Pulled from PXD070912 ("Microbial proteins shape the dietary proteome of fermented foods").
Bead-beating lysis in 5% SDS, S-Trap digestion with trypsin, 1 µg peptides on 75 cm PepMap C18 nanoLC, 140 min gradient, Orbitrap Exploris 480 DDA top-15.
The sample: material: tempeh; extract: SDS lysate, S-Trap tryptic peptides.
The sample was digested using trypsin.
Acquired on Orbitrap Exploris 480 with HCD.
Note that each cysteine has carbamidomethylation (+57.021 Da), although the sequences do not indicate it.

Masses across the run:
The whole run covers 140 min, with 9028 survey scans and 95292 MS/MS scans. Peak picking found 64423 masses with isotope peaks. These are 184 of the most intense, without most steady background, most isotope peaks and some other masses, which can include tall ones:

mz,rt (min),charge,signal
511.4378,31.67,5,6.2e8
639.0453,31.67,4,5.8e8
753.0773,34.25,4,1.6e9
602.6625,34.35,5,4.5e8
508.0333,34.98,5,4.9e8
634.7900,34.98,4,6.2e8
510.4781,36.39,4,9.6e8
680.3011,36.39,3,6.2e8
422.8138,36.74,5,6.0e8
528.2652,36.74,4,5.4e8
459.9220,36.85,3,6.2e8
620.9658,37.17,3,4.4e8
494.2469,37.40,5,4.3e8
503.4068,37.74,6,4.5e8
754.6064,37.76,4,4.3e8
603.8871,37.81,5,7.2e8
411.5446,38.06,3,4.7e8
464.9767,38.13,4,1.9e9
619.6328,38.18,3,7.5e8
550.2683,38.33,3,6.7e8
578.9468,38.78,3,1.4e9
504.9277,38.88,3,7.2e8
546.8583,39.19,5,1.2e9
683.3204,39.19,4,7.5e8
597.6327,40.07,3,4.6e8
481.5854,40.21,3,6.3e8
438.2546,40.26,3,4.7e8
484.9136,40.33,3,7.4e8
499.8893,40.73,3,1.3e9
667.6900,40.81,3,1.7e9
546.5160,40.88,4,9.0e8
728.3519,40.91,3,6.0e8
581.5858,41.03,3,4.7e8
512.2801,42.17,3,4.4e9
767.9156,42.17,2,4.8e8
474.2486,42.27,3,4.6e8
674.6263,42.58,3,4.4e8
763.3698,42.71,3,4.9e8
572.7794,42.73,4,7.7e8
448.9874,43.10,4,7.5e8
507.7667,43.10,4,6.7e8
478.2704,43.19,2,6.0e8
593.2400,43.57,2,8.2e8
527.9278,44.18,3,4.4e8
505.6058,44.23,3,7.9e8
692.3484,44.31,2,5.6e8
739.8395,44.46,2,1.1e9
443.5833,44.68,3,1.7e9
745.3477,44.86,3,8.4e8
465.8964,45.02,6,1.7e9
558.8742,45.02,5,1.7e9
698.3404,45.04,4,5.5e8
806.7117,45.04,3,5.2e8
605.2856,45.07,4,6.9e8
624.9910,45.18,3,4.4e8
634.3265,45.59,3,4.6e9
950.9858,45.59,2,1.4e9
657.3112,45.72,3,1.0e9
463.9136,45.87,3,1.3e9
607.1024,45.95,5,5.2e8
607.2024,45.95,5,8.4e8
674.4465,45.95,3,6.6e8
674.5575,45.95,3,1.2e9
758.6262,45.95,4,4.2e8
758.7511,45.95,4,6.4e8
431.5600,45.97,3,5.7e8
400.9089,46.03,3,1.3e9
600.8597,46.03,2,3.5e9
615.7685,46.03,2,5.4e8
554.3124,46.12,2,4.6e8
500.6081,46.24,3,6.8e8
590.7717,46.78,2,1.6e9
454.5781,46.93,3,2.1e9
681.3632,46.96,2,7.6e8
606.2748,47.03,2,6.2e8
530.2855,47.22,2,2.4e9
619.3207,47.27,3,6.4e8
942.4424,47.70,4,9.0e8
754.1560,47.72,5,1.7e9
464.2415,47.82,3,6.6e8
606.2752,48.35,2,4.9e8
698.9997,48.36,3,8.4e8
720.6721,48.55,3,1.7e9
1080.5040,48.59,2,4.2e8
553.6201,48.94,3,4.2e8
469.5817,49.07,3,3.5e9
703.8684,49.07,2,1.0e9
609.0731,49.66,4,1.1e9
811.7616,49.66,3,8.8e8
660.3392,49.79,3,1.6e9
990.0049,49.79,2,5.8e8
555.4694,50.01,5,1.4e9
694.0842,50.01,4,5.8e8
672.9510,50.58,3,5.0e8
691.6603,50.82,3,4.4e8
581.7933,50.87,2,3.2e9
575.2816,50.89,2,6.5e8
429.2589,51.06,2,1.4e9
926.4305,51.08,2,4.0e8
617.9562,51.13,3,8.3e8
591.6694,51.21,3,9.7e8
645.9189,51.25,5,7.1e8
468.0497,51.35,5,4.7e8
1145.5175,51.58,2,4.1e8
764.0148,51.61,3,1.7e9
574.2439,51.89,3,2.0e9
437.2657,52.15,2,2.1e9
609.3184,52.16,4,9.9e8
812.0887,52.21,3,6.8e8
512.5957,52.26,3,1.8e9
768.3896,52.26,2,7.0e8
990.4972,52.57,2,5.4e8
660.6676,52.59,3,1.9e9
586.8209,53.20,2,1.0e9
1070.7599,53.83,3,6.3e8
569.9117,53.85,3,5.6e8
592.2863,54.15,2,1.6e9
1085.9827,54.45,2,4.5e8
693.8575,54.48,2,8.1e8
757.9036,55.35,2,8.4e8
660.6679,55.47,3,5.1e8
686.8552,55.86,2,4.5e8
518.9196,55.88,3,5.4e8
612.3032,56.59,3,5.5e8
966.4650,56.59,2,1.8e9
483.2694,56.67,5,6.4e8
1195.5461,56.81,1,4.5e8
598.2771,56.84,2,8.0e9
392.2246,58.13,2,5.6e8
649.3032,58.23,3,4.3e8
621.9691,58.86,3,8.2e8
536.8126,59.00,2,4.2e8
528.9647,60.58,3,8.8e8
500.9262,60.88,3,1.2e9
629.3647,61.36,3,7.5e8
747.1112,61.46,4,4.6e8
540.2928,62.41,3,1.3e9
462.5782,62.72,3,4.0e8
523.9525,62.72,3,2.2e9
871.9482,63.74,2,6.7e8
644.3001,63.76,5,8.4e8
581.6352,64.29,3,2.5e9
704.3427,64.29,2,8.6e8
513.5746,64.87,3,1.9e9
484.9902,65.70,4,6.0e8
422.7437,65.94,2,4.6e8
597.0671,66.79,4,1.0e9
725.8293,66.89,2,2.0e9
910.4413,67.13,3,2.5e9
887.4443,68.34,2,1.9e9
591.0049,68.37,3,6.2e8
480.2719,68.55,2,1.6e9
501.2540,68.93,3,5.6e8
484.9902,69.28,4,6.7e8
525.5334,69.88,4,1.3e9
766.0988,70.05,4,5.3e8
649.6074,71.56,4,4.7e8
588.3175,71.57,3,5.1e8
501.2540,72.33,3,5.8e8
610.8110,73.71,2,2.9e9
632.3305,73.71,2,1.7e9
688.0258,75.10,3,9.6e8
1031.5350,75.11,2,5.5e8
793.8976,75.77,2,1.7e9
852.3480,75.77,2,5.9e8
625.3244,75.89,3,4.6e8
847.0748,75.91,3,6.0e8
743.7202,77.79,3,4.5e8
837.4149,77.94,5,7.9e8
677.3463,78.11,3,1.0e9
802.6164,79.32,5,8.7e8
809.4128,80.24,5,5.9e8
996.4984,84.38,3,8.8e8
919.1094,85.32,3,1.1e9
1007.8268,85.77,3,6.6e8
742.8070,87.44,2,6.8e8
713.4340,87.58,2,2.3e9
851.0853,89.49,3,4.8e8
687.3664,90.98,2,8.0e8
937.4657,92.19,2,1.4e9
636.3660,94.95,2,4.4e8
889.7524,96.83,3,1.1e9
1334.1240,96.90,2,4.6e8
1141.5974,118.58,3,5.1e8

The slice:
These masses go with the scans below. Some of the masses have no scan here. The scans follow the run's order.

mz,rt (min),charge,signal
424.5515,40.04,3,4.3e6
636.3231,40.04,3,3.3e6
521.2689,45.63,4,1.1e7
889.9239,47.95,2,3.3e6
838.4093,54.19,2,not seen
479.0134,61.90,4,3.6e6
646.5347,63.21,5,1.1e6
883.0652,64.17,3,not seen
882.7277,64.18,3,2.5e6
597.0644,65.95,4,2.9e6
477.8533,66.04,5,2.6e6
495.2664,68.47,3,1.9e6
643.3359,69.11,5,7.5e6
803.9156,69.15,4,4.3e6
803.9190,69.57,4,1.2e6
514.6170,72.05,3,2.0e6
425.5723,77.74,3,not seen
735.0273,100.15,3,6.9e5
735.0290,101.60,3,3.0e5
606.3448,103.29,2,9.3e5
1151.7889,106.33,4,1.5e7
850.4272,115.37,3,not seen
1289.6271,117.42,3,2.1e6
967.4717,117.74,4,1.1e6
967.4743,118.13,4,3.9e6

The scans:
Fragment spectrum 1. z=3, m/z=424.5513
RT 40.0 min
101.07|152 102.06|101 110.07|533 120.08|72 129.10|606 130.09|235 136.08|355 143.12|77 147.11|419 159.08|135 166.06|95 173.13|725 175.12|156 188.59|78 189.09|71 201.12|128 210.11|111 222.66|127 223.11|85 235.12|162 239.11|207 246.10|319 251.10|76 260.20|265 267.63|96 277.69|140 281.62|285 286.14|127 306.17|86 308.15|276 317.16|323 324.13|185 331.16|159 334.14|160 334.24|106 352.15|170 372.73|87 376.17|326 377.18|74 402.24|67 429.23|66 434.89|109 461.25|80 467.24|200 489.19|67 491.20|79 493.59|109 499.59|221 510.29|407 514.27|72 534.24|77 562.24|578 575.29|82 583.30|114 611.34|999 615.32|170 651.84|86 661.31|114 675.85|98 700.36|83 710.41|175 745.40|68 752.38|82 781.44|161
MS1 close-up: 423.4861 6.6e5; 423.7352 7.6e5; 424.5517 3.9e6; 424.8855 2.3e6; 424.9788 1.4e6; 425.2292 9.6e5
Likeliest peptide: THHN[Deamidated]AVTSYLK
Reliability: near certain, 99%
Ions assigned: 110.07 is immonium H | 129.10 is y1-H2O | 130.09 is y1-NH3 | 136.08 is immonium Y | 147.11 is y1 | 173.13 is int VT-CO | 188.59 is b3^2+ | 189.09 is int TS | 201.12 is int VT | 223.11 is int SY-CO | 239.11 is b2 | 246.10 is b4^2+ | 251.10 is int SY | 260.20 is y2 | 281.62 is b5^2+ | 286.14 is int N[Deamidated]AV | 306.17 is y5^2+ | 324.13 is int HN[Deamidated]A | 331.16 is b6^2+ | 334.14 is int TSY-H2O | 352.15 is int TSY | 376.17 is b3 | 491.20 is b4 | 510.29 is y4 | 562.24 is b5 | 611.34 is y5 | 710.41 is y6 | 781.44 is y7

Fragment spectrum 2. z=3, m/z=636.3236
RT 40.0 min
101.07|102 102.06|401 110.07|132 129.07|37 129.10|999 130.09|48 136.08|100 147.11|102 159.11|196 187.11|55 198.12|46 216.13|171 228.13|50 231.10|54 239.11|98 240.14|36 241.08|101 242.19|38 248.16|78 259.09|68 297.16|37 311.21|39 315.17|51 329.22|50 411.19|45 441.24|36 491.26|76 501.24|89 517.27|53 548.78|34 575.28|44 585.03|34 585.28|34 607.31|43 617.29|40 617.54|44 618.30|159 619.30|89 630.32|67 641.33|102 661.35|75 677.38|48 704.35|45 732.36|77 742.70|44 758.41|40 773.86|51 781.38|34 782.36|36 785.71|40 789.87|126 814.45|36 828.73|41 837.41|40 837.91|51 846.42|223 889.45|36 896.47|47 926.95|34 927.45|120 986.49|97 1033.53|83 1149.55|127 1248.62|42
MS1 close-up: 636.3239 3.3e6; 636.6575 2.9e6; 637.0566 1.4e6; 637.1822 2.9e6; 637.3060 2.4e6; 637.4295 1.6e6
Likeliest peptide: SKLDSQVYGDHTSQITK
Reliability: near certain, 99%
Ions assigned: 101.07 is immonium Q | 110.07 is immonium H | 129.10 is y1-H2O | 130.09 is y1-NH3 | 136.08 is immonium Y | 147.11 is y1 | 198.12 is b2-H2O | 216.13 is b2 | 248.16 is y2 | 297.16 is int SQV-H2O | 311.21 is b3-H2O | 315.17 is int SQV | 329.22 is b3 | 575.28 is y10^2+ | 607.31 is y16^3+ | 630.32 is precursor-H2O^3+ | 677.38 is y6 | 732.36 is y13^2+ | 758.41 is b7 | 773.86 is b14^2+ | 789.87 is y14^2+ | 814.45 is y7 | 837.41 is y15-H2O^2+ | 837.91 is y15-NH3^2+ | 846.42 is y15^2+ | 986.49 is y9 | 1149.55 is y10 | 1248.62 is y11

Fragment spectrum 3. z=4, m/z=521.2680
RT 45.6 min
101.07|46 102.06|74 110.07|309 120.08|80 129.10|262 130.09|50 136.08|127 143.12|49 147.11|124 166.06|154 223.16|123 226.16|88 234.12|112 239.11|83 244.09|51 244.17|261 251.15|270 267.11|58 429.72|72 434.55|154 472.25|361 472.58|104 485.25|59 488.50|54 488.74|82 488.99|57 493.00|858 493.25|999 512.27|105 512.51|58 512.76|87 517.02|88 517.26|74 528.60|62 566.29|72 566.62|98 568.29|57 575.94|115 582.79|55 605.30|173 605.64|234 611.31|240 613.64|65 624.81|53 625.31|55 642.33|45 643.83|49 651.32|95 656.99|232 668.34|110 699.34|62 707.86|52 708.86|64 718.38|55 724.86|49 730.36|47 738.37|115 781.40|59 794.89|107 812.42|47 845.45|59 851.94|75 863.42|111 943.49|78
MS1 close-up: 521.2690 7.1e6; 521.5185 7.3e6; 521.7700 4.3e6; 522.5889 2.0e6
Likeliest peptide: EHISFSGIDGKPEDVLNPK
Reliability: toss-up, 45%
Ions assigned: 102.06 is a1 | 110.07 is immonium H | 120.08 is immonium F | 129.10 is y1-H2O | 130.09 is y1-NH3 | 147.11 is y1 | 226.16 is y2-H2O | 239.11 is a2 | 244.17 is y2 | 267.11 is b2 | 517.02 is precursor-NH3^4+ | 517.26 is precursor-NH3^4+ 13C | 568.29 is y16^3+ | 613.64 is b17^3+ | 699.34 is b13^2+ | 851.94 is y16^2+

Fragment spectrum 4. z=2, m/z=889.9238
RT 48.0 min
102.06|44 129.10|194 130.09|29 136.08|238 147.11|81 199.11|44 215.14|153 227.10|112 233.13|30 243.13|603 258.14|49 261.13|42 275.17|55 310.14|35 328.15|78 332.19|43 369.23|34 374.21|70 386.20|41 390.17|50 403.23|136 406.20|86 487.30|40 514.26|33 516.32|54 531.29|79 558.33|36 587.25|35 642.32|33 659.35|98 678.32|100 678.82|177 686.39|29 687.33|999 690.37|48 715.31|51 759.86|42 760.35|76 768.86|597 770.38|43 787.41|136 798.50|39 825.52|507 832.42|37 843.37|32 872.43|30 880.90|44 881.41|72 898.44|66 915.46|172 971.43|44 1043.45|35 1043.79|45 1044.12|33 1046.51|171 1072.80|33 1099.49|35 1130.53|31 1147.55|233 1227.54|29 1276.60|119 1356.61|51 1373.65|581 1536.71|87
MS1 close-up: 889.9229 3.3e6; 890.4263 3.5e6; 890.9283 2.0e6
Likeliest peptide: IEYPETMQQQQQQK
Reliability: near certain, 99%
Ions assigned: 102.06 is immonium E | 129.10 is y1-H2O | 130.09 is y1-NH3 | 136.08 is immonium Y | 147.11 is y1 | 199.11 is int PE-CO | 215.14 is a2 | 227.10 is int PE | 233.13 is int YP-CO | 243.13 is b2 | 258.14 is y2-NH3 | 261.13 is int YP | 275.17 is y2 | 310.14 is int PET-H2O | 328.15 is int PET | 386.20 is y3-NH3 | 390.17 is int EYP | 403.23 is y3 | 406.20 is b3 | 514.26 is y4-NH3 | 531.29 is y4 | 587.25 is int PETMQ | 642.32 is y5-NH3 | 659.35 is y5 | 678.32 is y11-H2O^2+ | 678.82 is y11-NH3^2+ | 687.33 is y11^2+ | 715.31 is int PETMQQ | 759.86 is y12-H2O^2+ | 760.35 is y12-NH3^2+ | 768.86 is y12^2+ | 770.38 is y6-NH3 | 787.41 is y6 | 881.41 is precursor-NH3^2+ | 898.44 is y7-NH3 | 915.46 is y7 | 1046.51 is y8 | 1130.53 is y9-NH3 | 1147.55 is y9 | 1276.60 is y10 | 1356.61 is y11-NH3 | 1373.65 is y11 | 1536.71 is y12

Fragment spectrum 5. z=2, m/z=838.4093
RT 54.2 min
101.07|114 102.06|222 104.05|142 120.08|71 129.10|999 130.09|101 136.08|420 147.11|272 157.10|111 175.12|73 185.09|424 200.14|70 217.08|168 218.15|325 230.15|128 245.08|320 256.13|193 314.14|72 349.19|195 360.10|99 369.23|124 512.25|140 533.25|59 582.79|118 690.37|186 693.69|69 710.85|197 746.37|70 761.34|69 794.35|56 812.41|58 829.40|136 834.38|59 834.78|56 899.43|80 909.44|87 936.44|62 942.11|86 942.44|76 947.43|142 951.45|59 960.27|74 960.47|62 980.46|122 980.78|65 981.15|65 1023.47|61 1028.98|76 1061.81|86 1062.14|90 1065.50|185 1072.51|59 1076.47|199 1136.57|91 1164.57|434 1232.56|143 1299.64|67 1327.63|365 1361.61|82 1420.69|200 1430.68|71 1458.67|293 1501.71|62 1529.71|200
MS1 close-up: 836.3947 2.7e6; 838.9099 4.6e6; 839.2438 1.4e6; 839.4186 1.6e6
Likeliest peptide: [Acetyl]-AAAPSPREENVYMAK
Reliability: near certain, 99%
Ions assigned: 102.06 is immonium E | 104.05 is immonium M | 129.10 is y1-H2O | 130.09 is y1-NH3 | 136.08 is immonium Y | 147.11 is y1 | 157.10 is a2 | 185.09 is b2 | 200.14 is y2-H2O | 218.15 is y2 | 256.13 is b3 | 349.19 is y3 | 512.25 is y4 | 533.25 is b10^2+ | 582.79 is b11^2+ | 710.85 is y12^2+ | 746.37 is y13^2+ | 829.40 is precursor-H2O^2+ | 951.45 is b9 | 1065.50 is b10 | 1136.57 is a11 | 1164.57 is b11 | 1299.64 is a12 | 1327.63 is b12 | 1420.69 is y12 | 1430.68 is a13 | 1458.67 is b13 | 1501.71 is a14 | 1529.71 is b14

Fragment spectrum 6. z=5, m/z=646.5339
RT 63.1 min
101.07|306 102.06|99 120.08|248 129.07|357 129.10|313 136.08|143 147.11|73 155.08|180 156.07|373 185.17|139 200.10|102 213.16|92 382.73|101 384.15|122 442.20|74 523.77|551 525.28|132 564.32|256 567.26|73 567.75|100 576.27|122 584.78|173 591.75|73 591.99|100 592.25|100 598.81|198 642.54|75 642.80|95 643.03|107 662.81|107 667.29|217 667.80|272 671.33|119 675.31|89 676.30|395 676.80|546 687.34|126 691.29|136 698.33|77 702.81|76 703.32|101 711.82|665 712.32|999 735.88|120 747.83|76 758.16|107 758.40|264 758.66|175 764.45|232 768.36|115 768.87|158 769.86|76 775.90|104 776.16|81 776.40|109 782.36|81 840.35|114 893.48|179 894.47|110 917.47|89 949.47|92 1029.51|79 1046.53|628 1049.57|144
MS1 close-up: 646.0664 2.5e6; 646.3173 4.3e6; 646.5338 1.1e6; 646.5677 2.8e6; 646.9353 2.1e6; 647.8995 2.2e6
Likeliest peptide: GAAPGHANTLGRPGVNFGGTTVM[Oxidation]GVEPLHELR
Reliability: very likely, 90%
Ions assigned: 101.07 is a2 | 102.06 is immonium E | 120.08 is immonium F | 129.07 is b2 | 200.10 is b3 | 382.73 is y6^2+ | 525.28 is y9^2+ | 598.81 is y10^2+ | 735.88 is b16^2+ | 764.45 is y6 | 893.48 is y7 | 1049.57 is y9

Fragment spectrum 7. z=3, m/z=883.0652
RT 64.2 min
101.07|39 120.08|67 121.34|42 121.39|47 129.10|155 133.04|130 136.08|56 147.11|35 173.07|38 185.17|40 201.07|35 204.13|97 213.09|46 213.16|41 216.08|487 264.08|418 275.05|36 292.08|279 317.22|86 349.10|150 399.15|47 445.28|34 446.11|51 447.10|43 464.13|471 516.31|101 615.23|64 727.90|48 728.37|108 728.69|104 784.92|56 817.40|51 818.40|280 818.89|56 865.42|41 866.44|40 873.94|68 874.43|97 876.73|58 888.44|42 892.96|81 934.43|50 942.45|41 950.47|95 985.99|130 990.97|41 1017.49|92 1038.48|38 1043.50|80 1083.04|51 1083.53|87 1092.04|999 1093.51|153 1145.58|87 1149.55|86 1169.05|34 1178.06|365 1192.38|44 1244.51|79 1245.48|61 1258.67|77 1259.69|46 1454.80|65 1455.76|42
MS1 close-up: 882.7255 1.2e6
Likeliest peptide: CMGDPDADTDNPVLKEEQDAQIGK selected as M+1
Reliability: near certain, 99%
Ions assigned: 101.07 is immonium Q | 129.10 is y1-H2O | 133.04 is a1 | 147.11 is y1 | 185.17 is int VL-CO | 204.13 is y2 | 213.09 is int DP | 213.16 is int VL | 264.08 is a2 | 292.08 is b2 | 317.22 is y3 | 349.10 is b3 | 399.15 is int DPDA | 445.28 is y4 | 446.11 is b4-H2O | 464.13 is b4 | 516.31 is y5 | 615.23 is int PDADTD | 727.90 is y13^2+ | 784.92 is y14^2+ | 876.73 is precursor-H2O^3+ | 888.44 is y8 | 892.96 is y16^2+ | 950.47 is y17^2+ | 985.99 is y18^2+ | 1017.49 is y9 | 1043.50 is y19^2+ | 1092.04 is y20^2+ | 1145.58 is y10 | 1149.55 is y21^2+ | 1169.05 is y22-H2O^2+ | 1178.06 is y22^2+ | 1192.38 is b11 | 1258.67 is y11 | 1454.80 is y13

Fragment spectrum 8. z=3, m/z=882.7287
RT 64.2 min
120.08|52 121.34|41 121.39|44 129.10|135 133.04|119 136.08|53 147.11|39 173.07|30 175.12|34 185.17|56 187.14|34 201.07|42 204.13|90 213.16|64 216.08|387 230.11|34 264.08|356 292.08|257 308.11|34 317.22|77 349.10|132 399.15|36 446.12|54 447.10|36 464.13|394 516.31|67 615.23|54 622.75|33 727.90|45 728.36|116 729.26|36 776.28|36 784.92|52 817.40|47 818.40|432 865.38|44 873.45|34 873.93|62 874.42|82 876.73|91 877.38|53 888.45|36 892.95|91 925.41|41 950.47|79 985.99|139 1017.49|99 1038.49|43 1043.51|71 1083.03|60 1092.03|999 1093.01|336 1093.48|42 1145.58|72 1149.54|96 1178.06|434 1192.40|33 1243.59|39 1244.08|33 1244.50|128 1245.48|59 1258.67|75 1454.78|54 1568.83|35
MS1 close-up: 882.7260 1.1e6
Likeliest peptide: CMGDPDADTDNPVLKEEQDAQIGK
Reliability: near certain, 99%
Ions assigned: 129.10 is y1-H2O | 133.04 is a1 | 147.11 is y1 | 185.17 is int VL-CO | 204.13 is y2 | 213.16 is int VL | 264.08 is a2 | 292.08 is b2 | 317.22 is y3 | 349.10 is b3 | 399.15 is int DPDA | 446.12 is b4-H2O | 464.13 is b4 | 516.31 is y5 | 615.23 is int PDADTD | 727.90 is y13^2+ | 784.92 is y14^2+ | 876.73 is precursor-H2O^3+ | 888.45 is y8 | 892.95 is y16^2+ | 950.47 is y17^2+ | 985.99 is y18^2+ | 1017.49 is y9 | 1043.51 is y19^2+ | 1083.03 is y20-H2O^2+ | 1092.03 is y20^2+ | 1145.58 is y10 | 1149.54 is y21^2+ | 1178.06 is y22^2+ | 1192.40 is b11 | 1258.67 is y11 | 1454.78 is y13 | 1568.83 is y14

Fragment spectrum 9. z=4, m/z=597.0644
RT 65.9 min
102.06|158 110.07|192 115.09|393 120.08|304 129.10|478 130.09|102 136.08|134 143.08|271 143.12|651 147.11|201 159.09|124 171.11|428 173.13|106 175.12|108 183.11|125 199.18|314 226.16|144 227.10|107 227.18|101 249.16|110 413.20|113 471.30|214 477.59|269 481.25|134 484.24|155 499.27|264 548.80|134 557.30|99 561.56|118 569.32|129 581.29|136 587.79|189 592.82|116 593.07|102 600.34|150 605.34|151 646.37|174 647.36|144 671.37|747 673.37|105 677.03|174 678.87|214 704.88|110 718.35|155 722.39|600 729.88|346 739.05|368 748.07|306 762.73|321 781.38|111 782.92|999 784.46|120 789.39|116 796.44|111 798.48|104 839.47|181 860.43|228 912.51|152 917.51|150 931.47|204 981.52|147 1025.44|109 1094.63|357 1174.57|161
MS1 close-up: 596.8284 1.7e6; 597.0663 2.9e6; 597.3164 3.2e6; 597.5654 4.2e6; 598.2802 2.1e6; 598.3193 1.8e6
Likeliest peptide: VAADLRDKATAVGWAAAHFSAEK
Reliability: very likely, 90%
Ions assigned: 102.06 is immonium E | 110.07 is immonium H | 120.08 is immonium F | 129.10 is y1-H2O | 130.09 is y1-NH3 | 143.12 is a2 | 147.11 is y1 | 159.09 is immonium W | 171.11 is b2 | 581.29 is y5 | 587.79 is y11^2+ | 677.03 is y19^3+ | 718.35 is y6 | 739.05 is y21^3+ | 762.73 is y22^3+ | 789.39 is y7 | 860.43 is y8 | 931.47 is y9 | 1174.57 is y11

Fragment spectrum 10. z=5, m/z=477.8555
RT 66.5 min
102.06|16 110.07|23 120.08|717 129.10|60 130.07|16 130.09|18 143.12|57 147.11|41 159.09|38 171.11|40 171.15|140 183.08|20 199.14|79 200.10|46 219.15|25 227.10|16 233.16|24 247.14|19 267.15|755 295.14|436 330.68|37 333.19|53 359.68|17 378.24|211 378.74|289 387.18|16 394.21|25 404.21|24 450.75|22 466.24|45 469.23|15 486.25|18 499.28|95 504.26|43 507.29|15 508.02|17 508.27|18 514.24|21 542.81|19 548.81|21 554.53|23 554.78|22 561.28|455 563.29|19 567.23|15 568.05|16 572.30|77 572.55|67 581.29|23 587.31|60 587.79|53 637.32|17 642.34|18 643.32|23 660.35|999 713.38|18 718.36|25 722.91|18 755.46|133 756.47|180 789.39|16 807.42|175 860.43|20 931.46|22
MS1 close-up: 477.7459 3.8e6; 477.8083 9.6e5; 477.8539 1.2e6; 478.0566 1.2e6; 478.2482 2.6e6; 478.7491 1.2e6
The same neutral mass as scan 9, in a different charge state. Shared peaks include that scan's b2, y1, y5, y6, y7, y8, y9 and y11^2+.
Likeliest peptide: VAADLRDKATAVGWAAAHFSAEK
Reliability: very likely, 90%
Ions assigned: 102.06 is immonium E | 110.07 is immonium H | 120.08 is immonium F | 129.10 is y1-H2O | 130.09 is y1-NH3 | 143.12 is a2 | 147.11 is y1 | 159.09 is immonium W | 171.11 is b2 | 359.68 is y6^2+ | 466.24 is y9^2+ | 563.29 is y5-H2O | 581.29 is y5 | 587.79 is y11^2+ | 637.32 is y12^2+ | 718.36 is y6 | 789.39 is y7 | 860.43 is y8 | 931.46 is y9

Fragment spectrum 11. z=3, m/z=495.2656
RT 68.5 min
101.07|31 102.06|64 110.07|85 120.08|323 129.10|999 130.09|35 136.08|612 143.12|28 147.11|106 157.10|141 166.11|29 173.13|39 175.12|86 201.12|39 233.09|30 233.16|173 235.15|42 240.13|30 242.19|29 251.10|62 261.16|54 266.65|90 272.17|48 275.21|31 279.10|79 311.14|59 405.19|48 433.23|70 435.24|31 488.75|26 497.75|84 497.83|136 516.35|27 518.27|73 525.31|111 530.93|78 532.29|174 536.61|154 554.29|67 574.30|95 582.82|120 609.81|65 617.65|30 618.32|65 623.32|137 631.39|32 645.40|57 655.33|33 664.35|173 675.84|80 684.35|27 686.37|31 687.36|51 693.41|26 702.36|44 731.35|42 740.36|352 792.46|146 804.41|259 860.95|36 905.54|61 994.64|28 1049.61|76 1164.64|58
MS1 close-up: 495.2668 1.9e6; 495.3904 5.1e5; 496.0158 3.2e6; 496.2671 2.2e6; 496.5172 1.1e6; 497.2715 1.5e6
Likeliest peptide: GVYDGSLFEQLKK
Reliability: near certain, 99%
Ions assigned: 101.07 is immonium Q | 102.06 is immonium E | 120.08 is immonium F | 129.10 is a2 | 130.09 is y1-NH3 | 136.08 is immonium Y | 147.11 is y1 | 157.10 is b2 | 173.13 is int SL-CO | 201.12 is int SL | 233.16 is int LF-CO | 242.19 is int LK | 251.10 is int YD-CO | 261.16 is int LF | 275.21 is y2 | 279.10 is int YD | 516.35 is y4 | 525.31 is y9^2+ | 574.30 is y10-NH3^2+ | 582.82 is y10^2+ | 645.40 is y5 | 664.35 is y11^2+ | 792.46 is y6 | 905.54 is y7 | 1049.61 is y9 | 1164.64 is y10

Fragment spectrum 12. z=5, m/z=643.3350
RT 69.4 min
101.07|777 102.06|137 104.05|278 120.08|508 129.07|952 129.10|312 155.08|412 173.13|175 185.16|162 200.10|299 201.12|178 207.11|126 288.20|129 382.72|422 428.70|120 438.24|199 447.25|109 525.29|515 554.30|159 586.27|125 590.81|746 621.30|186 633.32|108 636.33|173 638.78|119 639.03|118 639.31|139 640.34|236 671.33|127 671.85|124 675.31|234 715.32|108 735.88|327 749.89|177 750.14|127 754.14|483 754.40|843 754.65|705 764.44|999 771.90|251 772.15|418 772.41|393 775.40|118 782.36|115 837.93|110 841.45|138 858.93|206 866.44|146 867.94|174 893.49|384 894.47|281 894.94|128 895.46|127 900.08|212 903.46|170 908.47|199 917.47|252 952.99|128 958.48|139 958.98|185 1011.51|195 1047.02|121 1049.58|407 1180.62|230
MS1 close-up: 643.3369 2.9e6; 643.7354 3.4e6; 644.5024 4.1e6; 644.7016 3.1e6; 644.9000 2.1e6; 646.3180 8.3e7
Compared with scan 6, this peptide measures about 15.99 Da lighter. Recurring here: scan 6's b2, b3, b16^2+, y6, y6^2+, y7, y9 and y9^2+. Shifted by that mass, divided by the ion's charge: scan 6's y10^2+ to 590.81.
Likeliest peptide: GAAPGHANTLGRPGVNFGGTTVMGVEPLHELR
Reliability: very likely, 90%
Ions assigned: 101.07 is a2 | 102.06 is immonium E | 104.05 is immonium M | 120.08 is immonium F | 129.07 is b2 | 155.08 is int PG | 173.13 is int TV-CO | 200.10 is b3 | 201.12 is int TV | 288.20 is y2 | 382.72 is y6^2+ | 438.24 is y7-H2O^2+ | 447.25 is y7^2+ | 525.29 is y9^2+ | 554.30 is y4 | 590.81 is y10^2+ | 640.34 is y11^2+ | 735.88 is b16^2+ | 764.44 is y6 | 837.93 is b18^2+ | 866.44 is b19^2+ | 893.49 is y7 | 958.48 is b21-H2O^2+ | 958.98 is b21-NH3^2+ | 1047.02 is y20-NH3^2+ | 1049.58 is y9 | 1180.62 is y10

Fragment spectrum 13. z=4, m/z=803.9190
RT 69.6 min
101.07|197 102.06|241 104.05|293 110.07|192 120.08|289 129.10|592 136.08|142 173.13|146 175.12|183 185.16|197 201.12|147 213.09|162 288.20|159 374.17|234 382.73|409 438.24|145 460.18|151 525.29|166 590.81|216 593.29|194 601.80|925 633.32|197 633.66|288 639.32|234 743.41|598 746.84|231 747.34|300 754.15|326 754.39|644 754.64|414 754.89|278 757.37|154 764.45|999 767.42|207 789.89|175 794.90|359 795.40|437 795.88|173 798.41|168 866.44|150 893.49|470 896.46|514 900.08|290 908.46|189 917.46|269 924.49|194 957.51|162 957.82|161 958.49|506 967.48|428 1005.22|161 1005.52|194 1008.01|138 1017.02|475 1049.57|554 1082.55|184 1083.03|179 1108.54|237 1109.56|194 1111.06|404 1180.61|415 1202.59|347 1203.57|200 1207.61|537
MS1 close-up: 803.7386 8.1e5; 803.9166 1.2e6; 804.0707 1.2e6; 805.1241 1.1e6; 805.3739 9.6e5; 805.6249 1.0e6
Same neutral mass as scan 12, in a different charge state and at about the same time. Recurring here: scan 12's y2, y6, y6^2+, y7, y9, y9^2+, y10 and y10^2+.
Likeliest peptide: GAAPGHANTLGRPGVNFGGTTVMGVEPLHELR
Reliability: very likely, 90%
Ions assigned: 101.07 is a2 | 102.06 is immonium E | 104.05 is immonium M | 110.07 is immonium H | 120.08 is immonium F | 175.12 is y1 | 288.20 is y2 | 382.73 is y6^2+ | 438.24 is y7-H2O^2+ | 525.29 is y9^2+ | 590.81 is y10^2+ | 754.15 is y29^4+ | 754.39 is y29^4+ 13C | 754.64 is y29^4+ 13C2 | 754.89 is y29^4+ 13C3 | 764.45 is y6 | 789.89 is y15-NH3^2+ | 798.41 is y15^2+ | 866.44 is b19^2+ | 893.49 is y7 | 908.46 is b20-NH3^2+ | 958.49 is b21-H2O^2+ | 967.48 is b21^2+ | 1008.01 is b22-H2O^2+ | 1017.02 is b22^2+ | 1049.57 is y9 | 1082.55 is b23^2+ | 1111.06 is b24^2+ | 1180.61 is y10

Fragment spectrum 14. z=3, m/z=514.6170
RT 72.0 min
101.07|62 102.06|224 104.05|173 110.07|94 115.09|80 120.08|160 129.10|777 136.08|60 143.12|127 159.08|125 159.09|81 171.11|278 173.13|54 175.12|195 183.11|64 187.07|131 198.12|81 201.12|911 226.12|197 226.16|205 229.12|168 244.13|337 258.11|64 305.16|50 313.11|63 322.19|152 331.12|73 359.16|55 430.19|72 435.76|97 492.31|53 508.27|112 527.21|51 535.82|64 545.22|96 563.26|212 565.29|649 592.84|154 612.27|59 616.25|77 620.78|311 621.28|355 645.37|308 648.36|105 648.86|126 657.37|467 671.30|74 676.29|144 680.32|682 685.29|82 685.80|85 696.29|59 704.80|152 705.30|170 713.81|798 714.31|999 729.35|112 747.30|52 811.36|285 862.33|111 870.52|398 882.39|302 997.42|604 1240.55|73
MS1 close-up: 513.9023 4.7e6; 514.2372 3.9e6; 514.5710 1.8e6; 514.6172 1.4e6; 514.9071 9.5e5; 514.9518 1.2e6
Likeliest peptide: DLENSLPKPYLPR
Reliability: near certain, 99%
Ions assigned: 102.06 is immonium E | 136.08 is immonium Y | 175.12 is y1 | 201.12 is a2 | 229.12 is b2 | 313.11 is int ENS-H2O | 331.12 is int ENS | 435.76 is y7^2+ | 492.31 is y8^2+ | 535.82 is y9^2+ | 592.84 is y10^2+ | 645.37 is y5 | 648.36 is y11-H2O^2+ | 648.86 is y11-NH3^2+ | 657.37 is y11^2+ | 870.52 is y7

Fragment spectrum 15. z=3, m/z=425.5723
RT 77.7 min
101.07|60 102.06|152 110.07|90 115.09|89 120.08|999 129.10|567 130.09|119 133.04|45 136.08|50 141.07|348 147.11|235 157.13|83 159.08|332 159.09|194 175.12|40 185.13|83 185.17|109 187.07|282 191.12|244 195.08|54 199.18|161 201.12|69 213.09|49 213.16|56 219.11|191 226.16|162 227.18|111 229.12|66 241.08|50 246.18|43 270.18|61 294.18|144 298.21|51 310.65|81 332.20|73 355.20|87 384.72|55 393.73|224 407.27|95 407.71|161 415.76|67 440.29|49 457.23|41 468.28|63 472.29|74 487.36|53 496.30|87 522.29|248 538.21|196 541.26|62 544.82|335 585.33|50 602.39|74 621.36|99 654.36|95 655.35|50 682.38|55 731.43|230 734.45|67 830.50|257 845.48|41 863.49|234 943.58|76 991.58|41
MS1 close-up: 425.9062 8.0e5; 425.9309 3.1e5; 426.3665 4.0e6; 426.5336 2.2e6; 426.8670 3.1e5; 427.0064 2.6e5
Likeliest peptide: ADPKEIVDLFK
Reliability: near certain, 99%
Ions assigned: 102.06 is immonium E | 120.08 is immonium F | 129.10 is y1-H2O | 130.09 is y1-NH3 | 147.11 is y1 | 159.08 is a2 | 187.07 is b2 | 294.18 is y2 | 355.20 is int PKE | 407.27 is y3 | 457.23 is int EIVD | 468.28 is int PKEI | 496.30 is y8^2+ | 522.29 is y4 | 541.26 is b5 | 544.82 is y9^2+ | 621.36 is y5 | 682.38 is int PKEIVD | 734.45 is y6 | 845.48 is y7-H2O | 863.49 is y7 | 991.58 is y8
Probable co-eluting peptide: FALLVEDLKVK, charge 3, m/z 425.60; its peaks: 219.11 is b2 | 246.18 is y2 | 332.20 is b3 | 487.36 is y4 | 602.39 is y5 | 731.43 is y6 | 830.50 is y7 | 943.58 is y8

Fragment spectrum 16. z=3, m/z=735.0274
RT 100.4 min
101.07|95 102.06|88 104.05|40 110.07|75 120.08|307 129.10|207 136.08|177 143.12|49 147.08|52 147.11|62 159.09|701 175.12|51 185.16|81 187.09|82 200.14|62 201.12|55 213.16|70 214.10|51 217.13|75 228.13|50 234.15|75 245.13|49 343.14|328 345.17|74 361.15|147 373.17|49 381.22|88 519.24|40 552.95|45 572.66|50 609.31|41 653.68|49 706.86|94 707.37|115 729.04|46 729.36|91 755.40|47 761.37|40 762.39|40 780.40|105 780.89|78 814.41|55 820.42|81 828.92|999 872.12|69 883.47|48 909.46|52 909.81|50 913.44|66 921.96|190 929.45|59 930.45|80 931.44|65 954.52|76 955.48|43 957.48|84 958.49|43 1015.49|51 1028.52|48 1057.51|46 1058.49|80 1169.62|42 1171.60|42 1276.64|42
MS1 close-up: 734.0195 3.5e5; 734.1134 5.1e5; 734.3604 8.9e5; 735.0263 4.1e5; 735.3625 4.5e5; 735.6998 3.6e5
Likeliest peptide: SSWWPFGGESKAQFNIFSK
Reliability: near certain, 99%
Ions assigned: 101.07 is immonium Q | 102.06 is immonium E | 120.08 is immonium F | 129.10 is y1-H2O | 147.08 is a2 | 147.11 is y1 | 159.09 is immonium W | 200.14 is int KA | 217.13 is int PF-CO | 228.13 is int NI | 234.15 is y2 | 245.13 is int PF | 343.14 is b3-H2O | 345.17 is int WW-CO | 361.15 is b3 | 373.17 is int WW | 381.22 is y3 | 706.86 is y13^2+ | 707.37 is y13^2+ 13C | 755.40 is y6 | 780.40 is y14^2+ | 820.42 is y15-NH3^2+ | 828.92 is y15^2+ | 883.47 is y7 | 913.44 is y16-NH3^2+ | 921.96 is y16^2+ | 954.52 is y8 | 1169.62 is y10

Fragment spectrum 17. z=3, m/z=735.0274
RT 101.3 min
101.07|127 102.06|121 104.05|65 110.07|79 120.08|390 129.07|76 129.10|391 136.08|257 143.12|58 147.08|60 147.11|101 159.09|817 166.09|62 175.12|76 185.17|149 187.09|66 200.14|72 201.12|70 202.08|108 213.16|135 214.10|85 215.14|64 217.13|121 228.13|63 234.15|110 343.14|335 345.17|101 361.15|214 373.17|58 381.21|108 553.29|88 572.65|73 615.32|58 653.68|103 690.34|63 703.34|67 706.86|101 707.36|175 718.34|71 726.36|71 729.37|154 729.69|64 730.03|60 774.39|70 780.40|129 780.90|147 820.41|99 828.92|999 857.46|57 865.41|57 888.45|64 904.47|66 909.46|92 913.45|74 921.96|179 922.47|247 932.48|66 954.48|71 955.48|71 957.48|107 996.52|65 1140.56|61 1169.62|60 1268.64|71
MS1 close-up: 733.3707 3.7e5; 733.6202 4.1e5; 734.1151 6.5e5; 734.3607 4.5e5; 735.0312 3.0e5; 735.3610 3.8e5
The same precursor as scan 16. The peaks in common include that scan's b3, y1, y2, y3, y13^2+, y14^2+, y15^2+ and y16^2+.
Likeliest peptide: SSWWPFGGESKAQFNIFSK
Reliability: very likely, 90%
Ions assigned: 101.07 is immonium Q | 102.06 is immonium E | 120.08 is immonium F | 129.10 is y1-H2O | 147.08 is a2 | 147.11 is y1 | 159.09 is immonium W | 200.14 is int KA | 228.13 is int NI | 234.15 is y2 | 343.14 is b3-H2O | 345.17 is int WW-CO | 361.15 is b3 | 373.17 is int WW | 381.21 is y3 | 706.86 is y13^2+ | 780.40 is y14^2+ | 780.90 is y14^2+ 13C | 820.41 is y15-NH3^2+ | 828.92 is y15^2+ | 913.45 is y16-NH3^2+ | 921.96 is y16^2+ | 922.47 is y16^2+ 13C

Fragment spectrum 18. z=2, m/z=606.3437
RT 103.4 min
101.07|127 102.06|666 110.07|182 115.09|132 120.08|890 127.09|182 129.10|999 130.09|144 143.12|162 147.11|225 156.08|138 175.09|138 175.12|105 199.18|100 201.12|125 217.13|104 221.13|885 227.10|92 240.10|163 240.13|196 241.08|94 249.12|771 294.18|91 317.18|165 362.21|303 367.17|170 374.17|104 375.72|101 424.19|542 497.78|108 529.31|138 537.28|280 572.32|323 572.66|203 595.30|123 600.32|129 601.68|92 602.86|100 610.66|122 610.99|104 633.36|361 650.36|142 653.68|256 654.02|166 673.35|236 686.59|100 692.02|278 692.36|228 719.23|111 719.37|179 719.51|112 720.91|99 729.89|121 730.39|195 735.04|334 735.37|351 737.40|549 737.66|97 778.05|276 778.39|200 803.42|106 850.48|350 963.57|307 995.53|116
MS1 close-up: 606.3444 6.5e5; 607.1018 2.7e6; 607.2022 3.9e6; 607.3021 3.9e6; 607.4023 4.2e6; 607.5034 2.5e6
Likeliest peptide: TFLLSLLGPNH
Reliability: near certain, 99%
Ions assigned: 110.07 is immonium H | 120.08 is immonium F | 156.08 is y1 | 221.13 is a2 | 249.12 is b2 | 362.21 is b3 | 367.17 is y3 | 424.19 is y4 | 537.28 is y5 | 650.36 is y6 | 737.40 is y7 | 850.48 is y8 | 963.57 is y9

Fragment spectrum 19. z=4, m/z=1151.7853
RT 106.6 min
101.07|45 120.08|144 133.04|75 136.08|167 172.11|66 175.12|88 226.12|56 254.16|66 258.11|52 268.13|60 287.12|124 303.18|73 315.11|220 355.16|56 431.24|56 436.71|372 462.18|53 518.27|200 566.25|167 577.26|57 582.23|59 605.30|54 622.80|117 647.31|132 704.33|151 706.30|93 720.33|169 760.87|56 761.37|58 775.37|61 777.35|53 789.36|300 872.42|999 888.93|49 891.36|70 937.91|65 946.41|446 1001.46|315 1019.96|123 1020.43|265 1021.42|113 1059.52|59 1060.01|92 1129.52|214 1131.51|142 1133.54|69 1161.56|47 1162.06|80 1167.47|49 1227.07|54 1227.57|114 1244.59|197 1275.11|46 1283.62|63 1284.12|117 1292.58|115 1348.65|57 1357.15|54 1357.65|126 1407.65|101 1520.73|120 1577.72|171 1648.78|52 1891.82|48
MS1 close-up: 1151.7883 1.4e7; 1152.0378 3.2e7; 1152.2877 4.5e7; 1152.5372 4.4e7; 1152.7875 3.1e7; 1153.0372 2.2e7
Likeliest peptide: not identified

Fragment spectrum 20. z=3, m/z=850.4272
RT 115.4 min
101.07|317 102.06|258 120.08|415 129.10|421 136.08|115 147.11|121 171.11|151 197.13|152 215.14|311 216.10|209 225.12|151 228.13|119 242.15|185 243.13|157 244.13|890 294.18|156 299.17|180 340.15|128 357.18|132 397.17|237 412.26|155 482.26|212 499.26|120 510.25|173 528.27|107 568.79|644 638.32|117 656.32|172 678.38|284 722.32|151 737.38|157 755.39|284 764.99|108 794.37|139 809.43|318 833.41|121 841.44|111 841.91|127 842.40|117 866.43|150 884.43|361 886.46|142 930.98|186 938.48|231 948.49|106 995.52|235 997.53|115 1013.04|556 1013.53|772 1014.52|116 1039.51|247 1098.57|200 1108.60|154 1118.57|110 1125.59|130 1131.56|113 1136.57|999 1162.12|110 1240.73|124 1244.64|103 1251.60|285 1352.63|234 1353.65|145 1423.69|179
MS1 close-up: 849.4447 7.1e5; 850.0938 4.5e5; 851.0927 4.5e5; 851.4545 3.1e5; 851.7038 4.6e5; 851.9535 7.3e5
Likeliest peptide: ELDGIQVELQATDPTEMGLDVFK selected as M+1
Reliability: near certain, 99%
Ions assigned: 101.07 is immonium Q | 102.06 is a1 | 120.08 is immonium F | 129.10 is y1-H2O | 147.11 is y1 | 171.11 is int GI | 197.13 is y3^2+ | 215.14 is a2 | 225.12 is b2-H2O | 228.13 is int QV | 242.15 is int IQ | 243.13 is b2 | 294.18 is y2 | 299.17 is int GIQ | 340.15 is b3-H2O | 357.18 is int QVE | 397.17 is b4-H2O | 510.25 is b5-H2O | 528.27 is b5 | 568.79 is y10^2+ | 638.32 is b6-H2O | 656.32 is b6 | 678.38 is y6 | 737.38 is b7-H2O | 755.39 is b7 | 809.43 is y7 | 866.43 is b8-H2O | 884.43 is b8 | 938.48 is y8 | 997.53 is b9 | 1039.51 is y9 | 1118.57 is y10-H2O | 1125.59 is b10 | 1136.57 is y10 | 1251.60 is y11 | 1352.63 is y12 | 1423.69 is y13

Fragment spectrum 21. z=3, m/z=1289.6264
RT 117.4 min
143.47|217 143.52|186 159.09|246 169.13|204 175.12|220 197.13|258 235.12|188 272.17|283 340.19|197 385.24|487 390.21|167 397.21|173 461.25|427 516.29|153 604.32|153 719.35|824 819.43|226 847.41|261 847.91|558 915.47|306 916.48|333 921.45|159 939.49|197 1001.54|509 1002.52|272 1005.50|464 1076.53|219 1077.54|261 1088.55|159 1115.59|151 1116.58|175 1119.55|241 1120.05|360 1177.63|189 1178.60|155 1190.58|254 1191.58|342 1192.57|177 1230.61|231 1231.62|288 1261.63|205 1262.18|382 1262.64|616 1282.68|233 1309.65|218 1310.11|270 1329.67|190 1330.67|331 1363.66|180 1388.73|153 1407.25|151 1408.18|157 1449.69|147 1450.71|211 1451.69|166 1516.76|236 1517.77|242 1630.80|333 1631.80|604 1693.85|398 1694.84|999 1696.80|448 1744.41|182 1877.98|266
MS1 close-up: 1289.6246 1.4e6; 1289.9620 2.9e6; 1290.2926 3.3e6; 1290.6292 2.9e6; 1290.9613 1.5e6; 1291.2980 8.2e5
Likeliest peptide: RSNVFDPVSLDVWDPLEGFPFSTANAGESSAIANTR
Reliability: very likely, 90%
Ions assigned: 159.09 is immonium W | 175.12 is y1 | 340.19 is int PLE | 390.21 is y3 | 397.21 is int PLEG | 461.25 is y4 | 604.32 is b5 | 719.35 is b6 | 819.43 is y8 | 847.41 is y17^2+ | 915.47 is b8 | 916.48 is b8 13C | 1005.50 is y10 | 1076.53 is y11 | 1077.54 is y11 13C | 1115.59 is b10 | 1190.58 is y12 | 1191.58 is y12 13C | 1230.61 is b11 | 1231.62 is b11 13C | 1261.63 is y13 | 1329.67 is b12 | 1449.69 is y15 | 1451.69 is b27-NH3^2+ | 1630.80 is b14 | 1631.80 is b14 13C | 1696.80 is y32-H2O^2+

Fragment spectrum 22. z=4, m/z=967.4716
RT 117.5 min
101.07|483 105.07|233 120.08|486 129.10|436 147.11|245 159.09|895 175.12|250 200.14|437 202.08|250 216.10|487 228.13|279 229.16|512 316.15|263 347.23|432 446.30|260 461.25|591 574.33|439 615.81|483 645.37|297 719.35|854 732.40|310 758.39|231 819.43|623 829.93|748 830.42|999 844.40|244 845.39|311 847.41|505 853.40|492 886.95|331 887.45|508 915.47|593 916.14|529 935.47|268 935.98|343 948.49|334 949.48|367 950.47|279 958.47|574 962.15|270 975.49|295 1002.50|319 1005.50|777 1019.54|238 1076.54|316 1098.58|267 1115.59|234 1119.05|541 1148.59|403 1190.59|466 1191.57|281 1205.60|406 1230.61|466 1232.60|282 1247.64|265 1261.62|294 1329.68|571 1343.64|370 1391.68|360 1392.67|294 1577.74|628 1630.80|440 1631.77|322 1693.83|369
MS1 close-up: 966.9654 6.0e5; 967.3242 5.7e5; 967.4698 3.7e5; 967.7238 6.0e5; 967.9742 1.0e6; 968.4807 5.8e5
Same neutral mass as scan 21, at another charge and at about the same time. Shared peaks include scan 21's y1, y4, y8, y10, y11, y12, y13 and y17^2+.
Likeliest peptide: RSNVFDPVSLDVWDPLEGFPFSTANAGESSAIANTR
Reliability: near certain, 99%
Ions assigned: 120.08 is immonium F | 159.09 is immonium W | 175.12 is y1 | 202.08 is int SN | 216.10 is int NT | 316.15 is int SLD | 461.25 is y4 | 574.33 is y5 | 615.81 is b11^2+ | 645.37 is y6 | 719.35 is b6 | 732.40 is y7 | 758.39 is b13^2+ | 819.43 is y8 | 847.41 is y17^2+ | 915.47 is b8 | 1002.50 is b9 | 1005.50 is y10 | 1076.54 is y11 | 1115.59 is b10 | 1119.05 is y22^2+ | 1190.59 is y12 | 1230.61 is b11 | 1261.62 is y13 | 1329.68 is b12 | 1630.80 is b14 | 1693.83 is y17

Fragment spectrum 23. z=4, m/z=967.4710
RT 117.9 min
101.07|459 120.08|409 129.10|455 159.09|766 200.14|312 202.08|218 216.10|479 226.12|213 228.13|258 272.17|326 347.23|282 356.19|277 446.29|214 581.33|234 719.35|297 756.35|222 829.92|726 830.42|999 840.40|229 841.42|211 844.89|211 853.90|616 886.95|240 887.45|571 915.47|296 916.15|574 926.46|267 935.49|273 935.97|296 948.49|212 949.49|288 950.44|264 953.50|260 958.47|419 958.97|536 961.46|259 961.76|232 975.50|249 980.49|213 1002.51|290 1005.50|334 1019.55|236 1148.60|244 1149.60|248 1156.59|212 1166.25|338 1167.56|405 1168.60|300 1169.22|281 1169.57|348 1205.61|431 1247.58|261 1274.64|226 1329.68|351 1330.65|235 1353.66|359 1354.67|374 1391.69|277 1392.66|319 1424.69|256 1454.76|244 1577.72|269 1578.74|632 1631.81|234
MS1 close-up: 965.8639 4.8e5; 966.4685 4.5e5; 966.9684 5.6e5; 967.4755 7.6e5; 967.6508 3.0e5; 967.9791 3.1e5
Same precursor as scan 22 and at about the same time. The peaks in common include scan 22's b6, b8, b9, b12 and y10.
Likeliest peptide: RSNVFDPVSLDVWDPLEGFPFSTANAGESSAIANTR
Reliability: toss-up, 60%
Ions assigned: 120.08 is immonium F | 159.09 is immonium W | 719.35 is b6 | 915.47 is b8 | 1002.51 is b9 | 1005.50 is y10 | 1167.56 is y23-H2O^2+ | 1329.68 is b12 | 1578.74 is y16-H2O

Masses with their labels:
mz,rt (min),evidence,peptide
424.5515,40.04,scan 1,THHN[Deamidated]AVTSYLK
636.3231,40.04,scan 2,SKLDSQVYGDHTSQITK
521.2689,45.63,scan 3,EHISFSGIDGKPEDVLNPK (only a guess)
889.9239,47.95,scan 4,IEYPETMQQQQQQK
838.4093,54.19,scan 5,[Acetyl]-AAAPSPREENVYMAK
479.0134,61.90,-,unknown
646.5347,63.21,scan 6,GAAPGHANTLGRPGVNFGGTTVM[Oxidation]GVEPLHELR
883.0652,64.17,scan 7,CMGDPDADTDNPVLKEEQDAQIGK selected as M+1
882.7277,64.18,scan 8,CMGDPDADTDNPVLKEEQDAQIGK
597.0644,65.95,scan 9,VAADLRDKATAVGWAAAHFSAEK
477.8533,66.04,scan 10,VAADLRDKATAVGWAAAHFSAEK
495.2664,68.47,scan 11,GVYDGSLFEQLKK
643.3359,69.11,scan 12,GAAPGHANTLGRPGVNFGGTTVMGVEPLHELR
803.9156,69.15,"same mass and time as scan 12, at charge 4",GAAPGHANTLGRPGVNFGGTTVMGVEPLHELR
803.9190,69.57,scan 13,GAAPGHANTLGRPGVNFGGTTVMGVEPLHELR
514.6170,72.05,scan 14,DLENSLPKPYLPR
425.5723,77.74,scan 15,ADPKEIVDLFK
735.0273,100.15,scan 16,SSWWPFGGESKAQFNIFSK
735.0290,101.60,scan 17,SSWWPFGGESKAQFNIFSK
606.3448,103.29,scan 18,TFLLSLLGPNH
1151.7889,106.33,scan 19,unknown
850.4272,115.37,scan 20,ELDGIQVELQATDPTEMGLDVFK selected as M+1
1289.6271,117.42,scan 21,RSNVFDPVSLDVWDPLEGFPFSTANAGESSAIANTR
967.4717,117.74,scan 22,RSNVFDPVSLDVWDPLEGFPFSTANAGESSAIANTR
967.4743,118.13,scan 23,RSNVFDPVSLDVWDPLEGFPFSTANAGESSAIANTR (uncertain)